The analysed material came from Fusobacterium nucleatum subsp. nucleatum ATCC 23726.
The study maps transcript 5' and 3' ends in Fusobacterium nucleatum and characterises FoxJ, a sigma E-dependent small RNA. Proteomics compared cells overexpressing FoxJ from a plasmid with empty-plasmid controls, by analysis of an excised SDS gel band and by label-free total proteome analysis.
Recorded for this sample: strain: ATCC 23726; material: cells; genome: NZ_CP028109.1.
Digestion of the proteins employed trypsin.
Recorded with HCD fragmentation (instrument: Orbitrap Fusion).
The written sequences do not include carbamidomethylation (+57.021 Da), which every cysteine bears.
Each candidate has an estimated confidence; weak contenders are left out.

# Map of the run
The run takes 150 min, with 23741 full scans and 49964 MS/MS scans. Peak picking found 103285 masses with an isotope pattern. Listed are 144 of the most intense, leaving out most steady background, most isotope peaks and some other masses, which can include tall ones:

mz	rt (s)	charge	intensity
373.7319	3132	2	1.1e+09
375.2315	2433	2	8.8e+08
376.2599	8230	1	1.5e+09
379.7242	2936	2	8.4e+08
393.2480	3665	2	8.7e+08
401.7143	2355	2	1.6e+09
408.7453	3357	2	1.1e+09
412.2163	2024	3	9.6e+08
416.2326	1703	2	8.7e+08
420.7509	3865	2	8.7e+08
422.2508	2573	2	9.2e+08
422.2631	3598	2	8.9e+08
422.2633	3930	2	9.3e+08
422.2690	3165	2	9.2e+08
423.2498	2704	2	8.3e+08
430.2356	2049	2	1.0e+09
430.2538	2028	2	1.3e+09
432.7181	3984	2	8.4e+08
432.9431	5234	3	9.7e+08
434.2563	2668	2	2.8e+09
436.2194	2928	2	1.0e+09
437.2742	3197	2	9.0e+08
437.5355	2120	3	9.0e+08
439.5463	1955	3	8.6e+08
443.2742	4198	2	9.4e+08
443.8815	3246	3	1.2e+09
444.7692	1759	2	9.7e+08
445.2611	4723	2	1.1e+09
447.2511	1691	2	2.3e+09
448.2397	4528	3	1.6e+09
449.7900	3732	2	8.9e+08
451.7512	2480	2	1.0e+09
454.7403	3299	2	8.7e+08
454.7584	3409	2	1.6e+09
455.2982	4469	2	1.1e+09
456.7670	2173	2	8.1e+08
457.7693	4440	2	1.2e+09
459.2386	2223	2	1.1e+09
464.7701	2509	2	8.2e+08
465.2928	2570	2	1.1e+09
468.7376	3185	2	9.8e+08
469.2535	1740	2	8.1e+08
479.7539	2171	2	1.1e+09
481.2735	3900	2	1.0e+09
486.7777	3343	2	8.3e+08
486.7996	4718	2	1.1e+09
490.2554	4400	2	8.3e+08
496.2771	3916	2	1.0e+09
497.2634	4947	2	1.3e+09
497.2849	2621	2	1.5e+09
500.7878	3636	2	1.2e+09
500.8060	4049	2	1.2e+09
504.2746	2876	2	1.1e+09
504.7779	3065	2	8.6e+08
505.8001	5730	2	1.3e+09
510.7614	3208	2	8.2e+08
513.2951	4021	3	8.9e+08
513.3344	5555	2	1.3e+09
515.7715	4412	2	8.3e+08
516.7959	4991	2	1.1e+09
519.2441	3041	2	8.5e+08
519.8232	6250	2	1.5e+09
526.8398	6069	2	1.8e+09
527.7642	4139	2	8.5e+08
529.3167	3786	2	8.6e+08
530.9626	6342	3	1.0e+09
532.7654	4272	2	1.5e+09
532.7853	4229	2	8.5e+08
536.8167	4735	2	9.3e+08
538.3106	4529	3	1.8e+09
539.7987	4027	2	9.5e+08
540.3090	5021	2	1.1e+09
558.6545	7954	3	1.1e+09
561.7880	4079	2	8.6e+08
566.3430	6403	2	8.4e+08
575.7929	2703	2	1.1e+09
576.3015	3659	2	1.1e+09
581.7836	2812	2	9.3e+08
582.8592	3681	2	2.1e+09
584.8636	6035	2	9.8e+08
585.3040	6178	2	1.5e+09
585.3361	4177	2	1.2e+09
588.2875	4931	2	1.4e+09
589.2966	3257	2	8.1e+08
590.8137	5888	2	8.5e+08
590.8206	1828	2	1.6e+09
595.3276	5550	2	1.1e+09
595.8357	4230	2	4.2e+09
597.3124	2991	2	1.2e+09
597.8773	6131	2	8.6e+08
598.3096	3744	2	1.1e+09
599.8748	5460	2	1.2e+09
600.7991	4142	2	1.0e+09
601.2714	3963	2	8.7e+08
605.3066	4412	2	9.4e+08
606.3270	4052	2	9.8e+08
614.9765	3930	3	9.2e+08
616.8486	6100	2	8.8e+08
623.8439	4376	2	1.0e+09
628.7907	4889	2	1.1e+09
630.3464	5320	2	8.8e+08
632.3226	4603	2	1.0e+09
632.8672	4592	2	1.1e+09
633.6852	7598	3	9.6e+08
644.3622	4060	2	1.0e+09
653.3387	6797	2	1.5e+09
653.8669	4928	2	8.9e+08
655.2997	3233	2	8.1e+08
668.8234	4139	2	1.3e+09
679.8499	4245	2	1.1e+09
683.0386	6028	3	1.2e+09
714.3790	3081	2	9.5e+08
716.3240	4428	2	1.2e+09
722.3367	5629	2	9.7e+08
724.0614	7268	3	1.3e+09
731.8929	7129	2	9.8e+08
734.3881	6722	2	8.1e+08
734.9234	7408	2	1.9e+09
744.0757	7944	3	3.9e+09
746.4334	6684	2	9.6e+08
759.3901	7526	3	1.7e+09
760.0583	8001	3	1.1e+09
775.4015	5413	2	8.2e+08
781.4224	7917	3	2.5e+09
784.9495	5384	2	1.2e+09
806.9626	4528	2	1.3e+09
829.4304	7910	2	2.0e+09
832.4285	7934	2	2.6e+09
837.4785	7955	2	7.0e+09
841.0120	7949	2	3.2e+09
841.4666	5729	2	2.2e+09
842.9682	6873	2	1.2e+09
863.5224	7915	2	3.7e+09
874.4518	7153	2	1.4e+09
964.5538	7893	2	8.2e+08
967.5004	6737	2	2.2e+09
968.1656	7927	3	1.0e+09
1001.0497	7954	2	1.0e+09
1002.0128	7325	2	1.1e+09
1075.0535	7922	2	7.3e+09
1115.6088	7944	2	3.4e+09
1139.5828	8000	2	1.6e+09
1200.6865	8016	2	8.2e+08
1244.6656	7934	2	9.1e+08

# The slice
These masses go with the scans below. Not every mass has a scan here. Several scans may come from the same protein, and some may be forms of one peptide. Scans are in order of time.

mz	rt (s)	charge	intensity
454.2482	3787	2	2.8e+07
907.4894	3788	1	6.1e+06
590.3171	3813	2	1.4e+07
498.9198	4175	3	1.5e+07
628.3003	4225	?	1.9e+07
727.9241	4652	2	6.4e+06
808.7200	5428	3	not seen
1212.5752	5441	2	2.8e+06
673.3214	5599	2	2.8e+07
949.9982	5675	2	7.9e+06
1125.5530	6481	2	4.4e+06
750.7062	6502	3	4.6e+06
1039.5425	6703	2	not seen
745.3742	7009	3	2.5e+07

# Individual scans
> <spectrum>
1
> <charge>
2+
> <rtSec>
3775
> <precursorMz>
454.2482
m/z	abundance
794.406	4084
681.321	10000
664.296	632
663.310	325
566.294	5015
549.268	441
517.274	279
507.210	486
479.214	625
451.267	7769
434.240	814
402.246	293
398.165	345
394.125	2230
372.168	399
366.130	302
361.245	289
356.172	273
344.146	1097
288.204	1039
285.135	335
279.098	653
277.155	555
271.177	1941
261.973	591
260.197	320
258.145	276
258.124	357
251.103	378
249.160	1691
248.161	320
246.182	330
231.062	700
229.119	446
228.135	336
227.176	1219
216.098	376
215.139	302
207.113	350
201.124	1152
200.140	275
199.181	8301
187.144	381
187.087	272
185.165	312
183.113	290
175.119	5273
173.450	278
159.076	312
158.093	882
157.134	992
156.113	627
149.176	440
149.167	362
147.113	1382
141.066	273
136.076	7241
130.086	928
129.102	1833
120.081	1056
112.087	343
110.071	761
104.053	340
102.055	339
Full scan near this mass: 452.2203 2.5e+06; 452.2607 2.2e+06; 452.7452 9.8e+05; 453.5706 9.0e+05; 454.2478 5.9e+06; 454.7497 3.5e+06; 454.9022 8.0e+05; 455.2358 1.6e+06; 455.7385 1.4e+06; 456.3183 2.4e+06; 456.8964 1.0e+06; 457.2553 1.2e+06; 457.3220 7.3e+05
Rank 1: IIDDYIR
Assignment confidence: near certain, 99%
Assignments: 175.119 y1, 288.204 y2, 451.267 y3, 566.294 y4, 681.321 y5, 794.406 y6, 227.176 b2, 158.093 y1-NH3, 271.177 y2-NH3, 434.240 y3-NH3, 549.268 y4-NH3, 663.310 y5-H2O, 664.296 y5-NH3, 199.181 a2, 201.124 ID-CO internal, 229.119 ID internal, 231.062 DD internal, 249.160 YI-CO internal, 251.103 DY-CO internal, 277.155 YI internal, 279.098 DY internal, 344.146 IDD internal, 394.125 DDY internal, 507.210 IDDY internal, 112.087 R-NH3 immonium, 136.076 Y immonium

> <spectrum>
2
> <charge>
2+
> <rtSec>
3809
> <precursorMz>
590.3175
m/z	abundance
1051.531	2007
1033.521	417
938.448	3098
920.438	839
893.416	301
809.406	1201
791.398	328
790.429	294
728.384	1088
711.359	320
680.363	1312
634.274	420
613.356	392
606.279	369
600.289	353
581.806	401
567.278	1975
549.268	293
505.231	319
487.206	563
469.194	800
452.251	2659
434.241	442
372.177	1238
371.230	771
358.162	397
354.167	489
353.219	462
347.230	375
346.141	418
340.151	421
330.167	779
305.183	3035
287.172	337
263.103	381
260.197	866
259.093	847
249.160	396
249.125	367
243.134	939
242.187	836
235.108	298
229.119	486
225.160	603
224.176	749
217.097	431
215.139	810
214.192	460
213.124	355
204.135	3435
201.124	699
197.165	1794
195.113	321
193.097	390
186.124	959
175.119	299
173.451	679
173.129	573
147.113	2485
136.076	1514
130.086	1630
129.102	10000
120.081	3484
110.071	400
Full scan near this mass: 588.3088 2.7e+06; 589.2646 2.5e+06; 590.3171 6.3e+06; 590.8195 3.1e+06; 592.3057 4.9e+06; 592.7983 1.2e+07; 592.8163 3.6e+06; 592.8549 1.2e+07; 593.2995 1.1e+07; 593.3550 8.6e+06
Rank 1: KLEEIDFTGK
Assignment confidence: near certain, 99%
Assignments: 147.113 y1, 204.135 y2, 305.183 y3, 452.251 y4, 567.278 y5, 680.363 y6, 809.406 y7, 938.448 y8, 1051.531 y9, 242.187 b2, 371.230 b3, 613.356 b5, 728.384 b6, 1033.521 b9, 129.102 y1-H2O, 130.086 y1-NH3, 186.124 y2-H2O, 287.172 y3-H2O, 434.241 y4-H2O, 549.268 y5-H2O, 791.398 y7-H2O, 920.438 y8-H2O, 224.176 b2-H2O, 225.160 b2-NH3, 353.219 b3-H2O, 711.359 b6-NH3, 214.192 a2, 581.806 p-NH3^2, 201.124 ID-CO internal, 215.139 LE-CO internal, 229.119 ID internal, 235.108 DF-CO internal, 243.134 LE internal, 249.125 FT internal, 259.093 EE internal, 263.103 DF internal, 340.151 EID-H2O internal, 354.167 LEE-H2O internal, 358.162 EID internal, 372.177 LEE internal, 487.206 EEID internal, 505.231 EIDF internal, 120.081 F immonium

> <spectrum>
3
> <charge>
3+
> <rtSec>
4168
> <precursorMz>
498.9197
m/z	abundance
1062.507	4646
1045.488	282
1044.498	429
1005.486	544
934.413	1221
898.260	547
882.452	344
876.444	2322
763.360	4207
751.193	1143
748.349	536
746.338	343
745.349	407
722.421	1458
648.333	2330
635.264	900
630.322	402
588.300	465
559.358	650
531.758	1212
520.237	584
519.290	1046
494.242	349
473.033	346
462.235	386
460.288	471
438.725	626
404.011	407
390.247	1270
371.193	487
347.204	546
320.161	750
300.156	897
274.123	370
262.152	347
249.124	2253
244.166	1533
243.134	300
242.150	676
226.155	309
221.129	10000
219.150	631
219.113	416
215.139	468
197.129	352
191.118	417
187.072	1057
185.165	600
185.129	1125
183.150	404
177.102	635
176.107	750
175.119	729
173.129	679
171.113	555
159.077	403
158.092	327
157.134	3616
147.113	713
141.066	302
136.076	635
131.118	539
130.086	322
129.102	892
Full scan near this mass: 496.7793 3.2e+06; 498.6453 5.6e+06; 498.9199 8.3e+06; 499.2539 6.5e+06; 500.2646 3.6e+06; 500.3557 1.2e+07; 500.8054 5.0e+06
Rank 1: TFAIGEIDEESRK
Assignment confidence: near certain, 99%
Assignments: 147.113 y1, 390.247 y3, 519.290 y4, 648.333 y5, 763.360 y6, 876.444 y7, 438.725 y7^2, 1005.486 y8, 1062.507 y9, 531.758 y9^2, 588.300 y10^2, 249.124 b2, 320.161 b3, 129.102 y1-H2O, 130.086 y1-NH3, 630.322 y5-H2O, 745.349 y6-H2O, 746.338 y6-NH3, 494.242 y8-H2O^2, 1044.498 y9-H2O, 1045.488 y9-NH3, 221.129 a2, 157.134 AI-CO internal, 159.077 GE-CO internal, 171.113 IG internal, 185.129 AI internal, 187.072 GE internal, 191.118 FA-CO internal, 215.139 EI-CO internal, 219.113 FA internal, 242.150 AIG internal, 243.134 EI internal, 300.156 IGE internal, 371.193 AIGE internal

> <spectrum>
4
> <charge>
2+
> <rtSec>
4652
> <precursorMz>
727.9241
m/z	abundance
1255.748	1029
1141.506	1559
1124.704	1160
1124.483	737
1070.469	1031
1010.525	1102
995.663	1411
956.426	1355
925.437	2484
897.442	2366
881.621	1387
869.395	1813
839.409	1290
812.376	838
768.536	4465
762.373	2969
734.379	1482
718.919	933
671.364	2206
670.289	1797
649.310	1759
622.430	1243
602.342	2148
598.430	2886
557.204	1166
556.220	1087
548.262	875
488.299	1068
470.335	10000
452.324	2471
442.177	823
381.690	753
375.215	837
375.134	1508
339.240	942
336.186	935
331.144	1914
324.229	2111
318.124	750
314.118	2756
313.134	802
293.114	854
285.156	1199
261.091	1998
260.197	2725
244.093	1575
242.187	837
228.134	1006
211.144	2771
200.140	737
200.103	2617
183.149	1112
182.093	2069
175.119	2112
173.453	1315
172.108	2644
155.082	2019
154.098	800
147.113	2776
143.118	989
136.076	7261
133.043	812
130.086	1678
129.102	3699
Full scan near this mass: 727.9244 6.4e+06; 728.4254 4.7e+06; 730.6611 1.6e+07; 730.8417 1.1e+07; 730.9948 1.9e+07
Rank 1: QAMENLGIKPLIK
Assignment confidence: near certain, 99%
Assignments: 147.113 y1, 260.197 y2, 470.335 y4, 598.430 y5, 768.536 y7, 881.621 y8, 995.663 y9, 1124.704 y10, 1255.748 y11, 200.103 b2, 331.144 b3, 129.102 y1-H2O, 130.086 y1-NH3, 242.187 y2-H2O, 452.324 y4-H2O, 182.093 b2-H2O, 313.134 b3-H2O, 314.118 b3-NH3, 442.177 b4-H2O, 556.220 b5-H2O, 557.204 b5-NH3, 670.289 b6-NH3, 839.409 b8-H2O, 172.108 a2, 718.919 p-H2O^2, 183.149 PL-CO internal, 200.140 NL-CO internal, 211.144 PL internal, 228.134 NL internal, 244.093 EN internal, 261.091 ME internal, 285.156 NLG internal, 324.229 PLI internal, 339.240 IKP internal, 375.134 MEN internal

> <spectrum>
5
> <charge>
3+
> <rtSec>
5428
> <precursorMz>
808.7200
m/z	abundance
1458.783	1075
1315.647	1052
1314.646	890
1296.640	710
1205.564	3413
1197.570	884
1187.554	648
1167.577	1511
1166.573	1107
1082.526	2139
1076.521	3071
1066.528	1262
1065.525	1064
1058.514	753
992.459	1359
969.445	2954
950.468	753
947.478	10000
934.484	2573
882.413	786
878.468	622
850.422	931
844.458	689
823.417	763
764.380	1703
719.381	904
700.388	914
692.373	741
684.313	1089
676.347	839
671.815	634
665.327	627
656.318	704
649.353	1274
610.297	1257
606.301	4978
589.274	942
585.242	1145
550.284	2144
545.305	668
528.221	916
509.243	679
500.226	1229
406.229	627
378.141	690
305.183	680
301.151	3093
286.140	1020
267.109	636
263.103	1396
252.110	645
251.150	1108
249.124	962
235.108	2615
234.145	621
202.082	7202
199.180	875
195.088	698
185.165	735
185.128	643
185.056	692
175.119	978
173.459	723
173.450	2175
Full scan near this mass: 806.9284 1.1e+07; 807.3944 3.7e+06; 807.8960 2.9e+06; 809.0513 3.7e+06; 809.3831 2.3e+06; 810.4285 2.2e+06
Rank 1: DFAGHGVGLDLHEEPMIPNYGR
Assignment confidence: near certain, 99%
Assignments: 175.119 y1, 509.243 y4, 606.301 y5, 719.381 y6, 850.422 y7, 947.478 y8, 1076.521 y9, 1205.564 y10, 671.815 y11^2, 263.103 b2, 528.221 b5, 585.242 b6, 684.313 b7, 969.445 b10, 1082.526 b11, 610.297 b12^2, 589.274 y5-NH3, 1058.514 y9-H2O, 1187.554 y10-H2O, 235.108 a2, 500.226 a5, 656.318 a7, 195.088 GH internal, 251.150 LH internal, 252.110 GHG internal, 267.109 HE internal, 286.140 GLD internal
Another precursor seems to contribute: SNVFTMGIDVGSTASK/2 at m/z 807.40, with 202.082 b2, 234.145 y2, 301.151 b3, 305.183 y3, 406.229 y4, 550.284 y6, 649.353 y7, 764.380 y8, 934.484 y10, 1065.525 y11, 1166.573 y12

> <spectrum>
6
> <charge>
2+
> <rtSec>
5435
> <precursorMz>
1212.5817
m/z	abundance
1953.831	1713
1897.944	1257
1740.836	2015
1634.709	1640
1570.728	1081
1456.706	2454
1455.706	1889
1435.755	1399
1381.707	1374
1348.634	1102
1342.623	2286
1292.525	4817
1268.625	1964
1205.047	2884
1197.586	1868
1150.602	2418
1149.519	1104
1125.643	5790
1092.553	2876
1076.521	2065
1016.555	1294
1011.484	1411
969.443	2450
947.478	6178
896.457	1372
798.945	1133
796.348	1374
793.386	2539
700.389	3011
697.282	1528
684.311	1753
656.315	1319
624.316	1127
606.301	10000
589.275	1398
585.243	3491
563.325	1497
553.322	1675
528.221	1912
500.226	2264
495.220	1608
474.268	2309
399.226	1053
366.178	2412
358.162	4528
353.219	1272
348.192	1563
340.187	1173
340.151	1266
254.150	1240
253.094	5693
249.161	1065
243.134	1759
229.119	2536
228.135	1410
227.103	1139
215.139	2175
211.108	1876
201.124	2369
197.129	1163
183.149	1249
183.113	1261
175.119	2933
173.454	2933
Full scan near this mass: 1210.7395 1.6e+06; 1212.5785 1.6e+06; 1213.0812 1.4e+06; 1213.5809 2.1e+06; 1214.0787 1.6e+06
The same neutral mass as scan 5, at another charge and at about the same time. Recurring here: scan 5's b5, b6, b7, b10, y1, y5, y8 and y9.
Rank 1: DFAGHGVGLDLHEEPMIPNYGR
Assignment confidence: very likely, 90%
Assignments: 175.119 y1, 606.301 y5, 947.478 y8, 1076.521 y9, 1342.623 y11, 1455.706 y12, 1570.728 y13, 1740.836 y15, 528.221 b5, 585.243 b6, 684.311 b7, 969.443 b10, 1348.634 b13, 589.275 y5-NH3, 500.226 a5, 656.315 a7, 399.226 GLDL internal, 1456.706 y12 M+1
Another precursor seems to contribute: DHIESDVANDAINANFPEIVDK/2 at m/z 1213.57, with 253.094 b2, 366.178 b3, 495.220 b4, 697.282 b6, 700.389 y6, 796.348 b7

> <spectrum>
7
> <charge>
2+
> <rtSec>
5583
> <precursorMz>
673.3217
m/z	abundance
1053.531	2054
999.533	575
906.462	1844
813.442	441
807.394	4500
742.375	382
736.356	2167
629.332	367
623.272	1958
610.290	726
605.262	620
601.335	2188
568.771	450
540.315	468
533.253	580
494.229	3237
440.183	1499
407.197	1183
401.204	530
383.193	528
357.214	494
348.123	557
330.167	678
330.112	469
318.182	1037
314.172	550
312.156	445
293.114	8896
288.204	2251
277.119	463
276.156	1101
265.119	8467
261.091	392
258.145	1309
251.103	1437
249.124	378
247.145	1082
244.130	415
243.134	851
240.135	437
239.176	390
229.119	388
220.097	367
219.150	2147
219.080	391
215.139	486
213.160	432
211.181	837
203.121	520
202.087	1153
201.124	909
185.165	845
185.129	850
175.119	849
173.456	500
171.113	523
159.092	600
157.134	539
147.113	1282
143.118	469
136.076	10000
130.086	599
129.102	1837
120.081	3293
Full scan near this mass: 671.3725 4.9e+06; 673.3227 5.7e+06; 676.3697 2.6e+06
Rank 1: YEFVALESMEK
Assignment confidence: near certain, 99%
Assignments: 147.113 y1, 276.156 y2, 407.197 y3, 494.229 y4, 623.272 y5, 736.356 y6, 807.394 y7, 906.462 y8, 1053.531 y9, 293.114 b2, 440.183 b3, 610.290 b5, 129.102 y1-H2O, 130.086 y1-NH3, 258.145 y2-H2O, 605.262 y5-H2O, 265.119 a2, 143.118 VA-CO internal, 157.134 AL-CO internal, 171.113 VA internal, 185.129 AL internal, 215.139 LE-CO internal, 219.080 SM internal, 219.150 FV-CO internal, 243.134 LE internal, 247.145 FV internal, 249.124 EF-CO internal, 261.091 ME internal, 277.119 EF internal, 312.156 LES-H2O internal, 314.172 ALE internal, 318.182 FVA internal, 330.112 ESM-H2O internal, 330.167 LES internal, 348.123 ESM internal, 401.204 ALES internal, 120.081 F immonium, 136.076 Y immonium

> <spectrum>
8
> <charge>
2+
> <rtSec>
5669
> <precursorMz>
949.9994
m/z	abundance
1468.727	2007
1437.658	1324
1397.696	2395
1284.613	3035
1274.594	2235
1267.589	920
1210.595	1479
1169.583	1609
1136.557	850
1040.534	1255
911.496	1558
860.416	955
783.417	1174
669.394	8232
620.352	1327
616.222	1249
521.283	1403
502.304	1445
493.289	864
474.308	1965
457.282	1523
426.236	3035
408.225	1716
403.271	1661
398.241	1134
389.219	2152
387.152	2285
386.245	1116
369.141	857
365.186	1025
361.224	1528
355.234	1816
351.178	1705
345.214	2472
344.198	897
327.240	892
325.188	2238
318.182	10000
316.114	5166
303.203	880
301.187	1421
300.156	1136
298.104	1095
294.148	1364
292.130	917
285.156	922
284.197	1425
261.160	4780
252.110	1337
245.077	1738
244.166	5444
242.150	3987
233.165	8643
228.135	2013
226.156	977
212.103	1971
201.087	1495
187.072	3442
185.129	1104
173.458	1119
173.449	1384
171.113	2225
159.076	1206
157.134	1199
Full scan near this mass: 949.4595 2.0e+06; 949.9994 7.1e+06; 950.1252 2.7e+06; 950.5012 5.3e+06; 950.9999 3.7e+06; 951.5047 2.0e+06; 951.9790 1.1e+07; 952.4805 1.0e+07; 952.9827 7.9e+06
Rank 1: FIGLALDEENQPNLTPK
Assignment confidence: near certain, 99%
Assignments: 244.166 y2, 345.214 y3, 669.394 y6, 911.496 y8, 1040.534 y9, 1169.583 y10, 1284.613 y11, 1397.696 y12, 1468.727 y13, 261.160 b2, 318.182 b3, 502.304 b5, 226.156 y2-H2O, 1267.589 y11-NH3, 233.165 a2, 474.308 a5, 157.134 LA-CO internal, 171.113 IG internal, 185.129 LA internal, 212.103 PN internal, 228.135 NL internal, 242.150 GLA internal, 245.077 DE internal, 284.197 IGL internal, 300.156 ALD internal, 325.188 PNL internal, 355.234 IGLA internal, 426.236 PNLT internal

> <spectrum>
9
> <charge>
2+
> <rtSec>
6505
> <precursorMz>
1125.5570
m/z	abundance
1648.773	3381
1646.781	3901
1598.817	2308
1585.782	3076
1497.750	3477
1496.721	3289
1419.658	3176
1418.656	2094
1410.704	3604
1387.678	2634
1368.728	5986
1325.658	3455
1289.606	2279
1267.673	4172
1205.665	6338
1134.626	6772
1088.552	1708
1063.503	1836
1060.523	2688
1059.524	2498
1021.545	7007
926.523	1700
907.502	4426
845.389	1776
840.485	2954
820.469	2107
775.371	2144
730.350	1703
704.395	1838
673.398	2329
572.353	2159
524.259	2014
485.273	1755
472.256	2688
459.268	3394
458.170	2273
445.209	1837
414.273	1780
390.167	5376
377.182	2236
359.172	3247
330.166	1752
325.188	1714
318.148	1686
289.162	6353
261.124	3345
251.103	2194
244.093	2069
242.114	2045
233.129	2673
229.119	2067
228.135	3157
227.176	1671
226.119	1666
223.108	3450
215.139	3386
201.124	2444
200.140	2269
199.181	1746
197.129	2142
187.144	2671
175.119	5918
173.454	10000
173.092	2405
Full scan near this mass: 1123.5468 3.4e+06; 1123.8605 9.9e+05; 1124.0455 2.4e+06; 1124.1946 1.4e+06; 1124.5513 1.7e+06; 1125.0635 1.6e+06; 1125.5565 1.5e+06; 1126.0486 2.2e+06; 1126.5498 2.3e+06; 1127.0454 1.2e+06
Rank 1: ISFM(ox)GLPTPNIFAGGENFHGK
Assignment confidence: very likely, 90%
Assignments: 845.389 y8, 1063.503 y10, 1387.678 y13, 1585.782 y15, 201.124 b2

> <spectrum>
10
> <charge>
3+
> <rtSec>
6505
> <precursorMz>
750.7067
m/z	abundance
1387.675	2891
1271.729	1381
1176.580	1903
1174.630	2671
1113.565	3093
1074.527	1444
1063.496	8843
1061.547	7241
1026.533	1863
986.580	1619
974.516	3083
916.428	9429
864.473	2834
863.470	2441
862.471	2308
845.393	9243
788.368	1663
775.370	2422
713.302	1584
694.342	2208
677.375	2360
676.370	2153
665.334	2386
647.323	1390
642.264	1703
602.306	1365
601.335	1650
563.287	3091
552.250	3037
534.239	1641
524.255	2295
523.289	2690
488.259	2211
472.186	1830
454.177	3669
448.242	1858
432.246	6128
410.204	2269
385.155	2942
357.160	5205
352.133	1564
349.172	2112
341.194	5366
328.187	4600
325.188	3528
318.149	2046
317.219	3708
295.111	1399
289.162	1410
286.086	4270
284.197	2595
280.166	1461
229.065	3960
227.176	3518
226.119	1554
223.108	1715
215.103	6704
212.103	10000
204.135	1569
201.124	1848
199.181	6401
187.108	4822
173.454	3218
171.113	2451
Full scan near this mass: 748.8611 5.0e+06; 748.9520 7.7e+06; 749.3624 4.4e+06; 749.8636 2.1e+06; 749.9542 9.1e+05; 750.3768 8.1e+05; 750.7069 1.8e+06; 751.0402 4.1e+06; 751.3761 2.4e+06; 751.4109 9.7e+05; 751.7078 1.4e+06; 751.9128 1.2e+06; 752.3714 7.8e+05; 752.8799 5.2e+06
Same neutral mass as scan 9, in a different charge state and at about the same time. The peaks in common include scan 9's b2, y8, y10 and y13.
Rank 1: ISFM(ox)GLPTPNIFAGGENFHGK
Assignment confidence: near certain, 99%
Assignments: 204.135 y2, 341.194 y3, 488.259 y4, 602.306 y5, 788.368 y7, 845.393 y8, 916.428 y9, 1063.496 y10, 1176.580 y11, 1387.675 y13, 694.342 y13^2, 201.124 b2, 552.250 b5, 665.334 b6, 1074.527 b10, 187.108 y2-NH3, 534.239 b5-H2O, 601.335 b6-CH4SO, 647.323 b6-H2O, 524.255 a5, 318.149 M(ox)GL internal, 325.188 PNI internal, 352.133 FM(ox)G internal, 410.204 PTPN internal, 523.289 PTPNI internal
Another precursor seems to contribute: DVLLSGGDALLVSDK/2 at m/z 751.41, with 215.103 b2, 328.187 b3, 349.172 y3, 448.242 y4, 974.516 y10, 1061.547 y11, 1174.630 y12

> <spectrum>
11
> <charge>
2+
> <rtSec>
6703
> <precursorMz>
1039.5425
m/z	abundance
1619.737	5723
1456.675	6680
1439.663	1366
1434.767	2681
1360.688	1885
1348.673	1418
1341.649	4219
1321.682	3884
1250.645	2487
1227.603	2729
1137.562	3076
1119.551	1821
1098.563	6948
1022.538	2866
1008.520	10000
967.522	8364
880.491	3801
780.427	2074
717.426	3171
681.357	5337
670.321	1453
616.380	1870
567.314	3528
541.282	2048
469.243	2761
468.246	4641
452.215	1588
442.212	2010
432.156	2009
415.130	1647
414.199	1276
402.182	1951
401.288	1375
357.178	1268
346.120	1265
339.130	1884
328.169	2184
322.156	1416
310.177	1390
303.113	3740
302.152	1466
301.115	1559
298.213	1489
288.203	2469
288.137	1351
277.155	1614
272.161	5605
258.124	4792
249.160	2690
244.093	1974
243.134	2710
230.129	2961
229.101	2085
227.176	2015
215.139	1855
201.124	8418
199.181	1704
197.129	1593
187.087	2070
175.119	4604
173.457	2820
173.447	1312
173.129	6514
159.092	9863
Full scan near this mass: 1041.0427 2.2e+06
Rank 1: IENGMVLAIEPMVNVGTYK
Assignment confidence: near certain, 99%
Assignments: 310.177 y2, 468.246 y4, 567.314 y5, 681.357 y6, 780.427 y7, 1008.520 y9, 1137.562 y10, 1250.645 y11, 1321.682 y12, 1434.767 y13, 243.134 b2, 357.178 b3, 414.199 b4, 1119.551 y10-H2O, 215.139 a2, 288.137 GMV internal, 298.213 LAI internal, 301.115 ENG internal, 303.113 NGM internal, 328.169 PMV internal, 402.182 NGMV internal, 432.156 ENGM internal, 442.212 PMVN internal, 541.282 PMVNV internal

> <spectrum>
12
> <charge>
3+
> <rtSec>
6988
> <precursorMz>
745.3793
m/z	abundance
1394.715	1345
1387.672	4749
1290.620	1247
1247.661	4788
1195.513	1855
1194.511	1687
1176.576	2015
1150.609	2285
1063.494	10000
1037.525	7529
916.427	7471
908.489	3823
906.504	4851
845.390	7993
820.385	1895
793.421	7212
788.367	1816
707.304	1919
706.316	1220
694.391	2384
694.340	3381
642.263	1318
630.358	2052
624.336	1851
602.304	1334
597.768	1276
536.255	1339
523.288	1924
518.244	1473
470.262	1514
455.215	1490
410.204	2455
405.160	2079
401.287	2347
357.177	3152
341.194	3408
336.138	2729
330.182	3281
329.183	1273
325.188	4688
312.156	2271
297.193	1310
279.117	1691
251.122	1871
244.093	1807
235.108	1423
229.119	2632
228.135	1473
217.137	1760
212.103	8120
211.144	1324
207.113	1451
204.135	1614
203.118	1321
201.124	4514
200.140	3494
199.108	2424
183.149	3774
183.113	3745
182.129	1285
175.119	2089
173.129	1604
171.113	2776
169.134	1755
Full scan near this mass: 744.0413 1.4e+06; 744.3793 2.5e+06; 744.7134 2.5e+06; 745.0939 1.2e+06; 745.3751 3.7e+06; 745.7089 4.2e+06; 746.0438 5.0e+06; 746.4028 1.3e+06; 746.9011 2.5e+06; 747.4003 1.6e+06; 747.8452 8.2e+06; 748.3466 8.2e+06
Relative to scan 10, this peptide measures about 15.98 Da lighter. The peaks in common include scan 10's y5, y7, y8, y9, y10, y11, y13 and y13^2. Moved by the same mass: that scan's b5 to 536.255.
Rank 1: ISFMGLPTPNIFAGGENFHGK
Assignment confidence: very likely, 90%
Assignments: 204.135 y2, 341.194 y3, 602.304 y5, 788.367 y7, 845.390 y8, 916.427 y9, 1063.494 y10, 1176.576 y11, 1290.620 y12, 1387.672 y13, 694.340 y13^2, 201.124 b2, 536.255 b5, 183.113 b2-H2O, 330.182 b3-H2O, 518.244 b5-H2O, 173.129 a2, 244.093 GGE internal, 325.188 PNI internal, 336.138 FMG internal, 410.204 PTPN internal, 523.288 PTPNI internal

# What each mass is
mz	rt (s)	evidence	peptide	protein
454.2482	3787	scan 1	IIDDYIR	map
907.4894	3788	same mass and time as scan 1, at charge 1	IIDDYIR	map
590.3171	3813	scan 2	KLEEIDFTGK	Flavodoxin (D5RBL7)
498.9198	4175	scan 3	TFAIGEIDEESRK	map
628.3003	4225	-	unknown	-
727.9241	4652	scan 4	QAMENLGIKPLIK	pepT
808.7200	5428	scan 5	DFAGHGVGLDLHEEPMIPNYGR	map
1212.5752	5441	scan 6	DFAGHGVGLDLHEEPMIPNYGR	map
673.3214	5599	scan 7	YEFVALESMEK	pepT
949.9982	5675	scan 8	FIGLALDEENQPNLTPK	Flavodoxin (D5RBL7)
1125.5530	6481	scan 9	ISFM(ox)GLPTPNIFAGGENFHGK	pepT
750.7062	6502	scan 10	ISFM(ox)GLPTPNIFAGGENFHGK	pepT
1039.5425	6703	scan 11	IENGMVLAIEPMVNVGTYK	map
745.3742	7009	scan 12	ISFMGLPTPNIFAGGENFHGK	pepT

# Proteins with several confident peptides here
- Scans 1, 3, 5, 6 and 11: 4 peptides of Methionine aminopeptidase (map, D5RBQ2). These scans cover residues 44-50, 114-126, 169-190 and 197-215 of its 254 residues.
- Scans 2 and 8: 2 peptides of Flavodoxin (HMPREF0397_0602, D5RBL7). These scans cover residues 79-88 and 145-161 of its 175 residues.
- Scans 4, 7, 9, 10 and 12: 3 peptides of Peptidase T (pepT, P58794). These scans cover residues 343-355 and 366-397 of its 412 residues.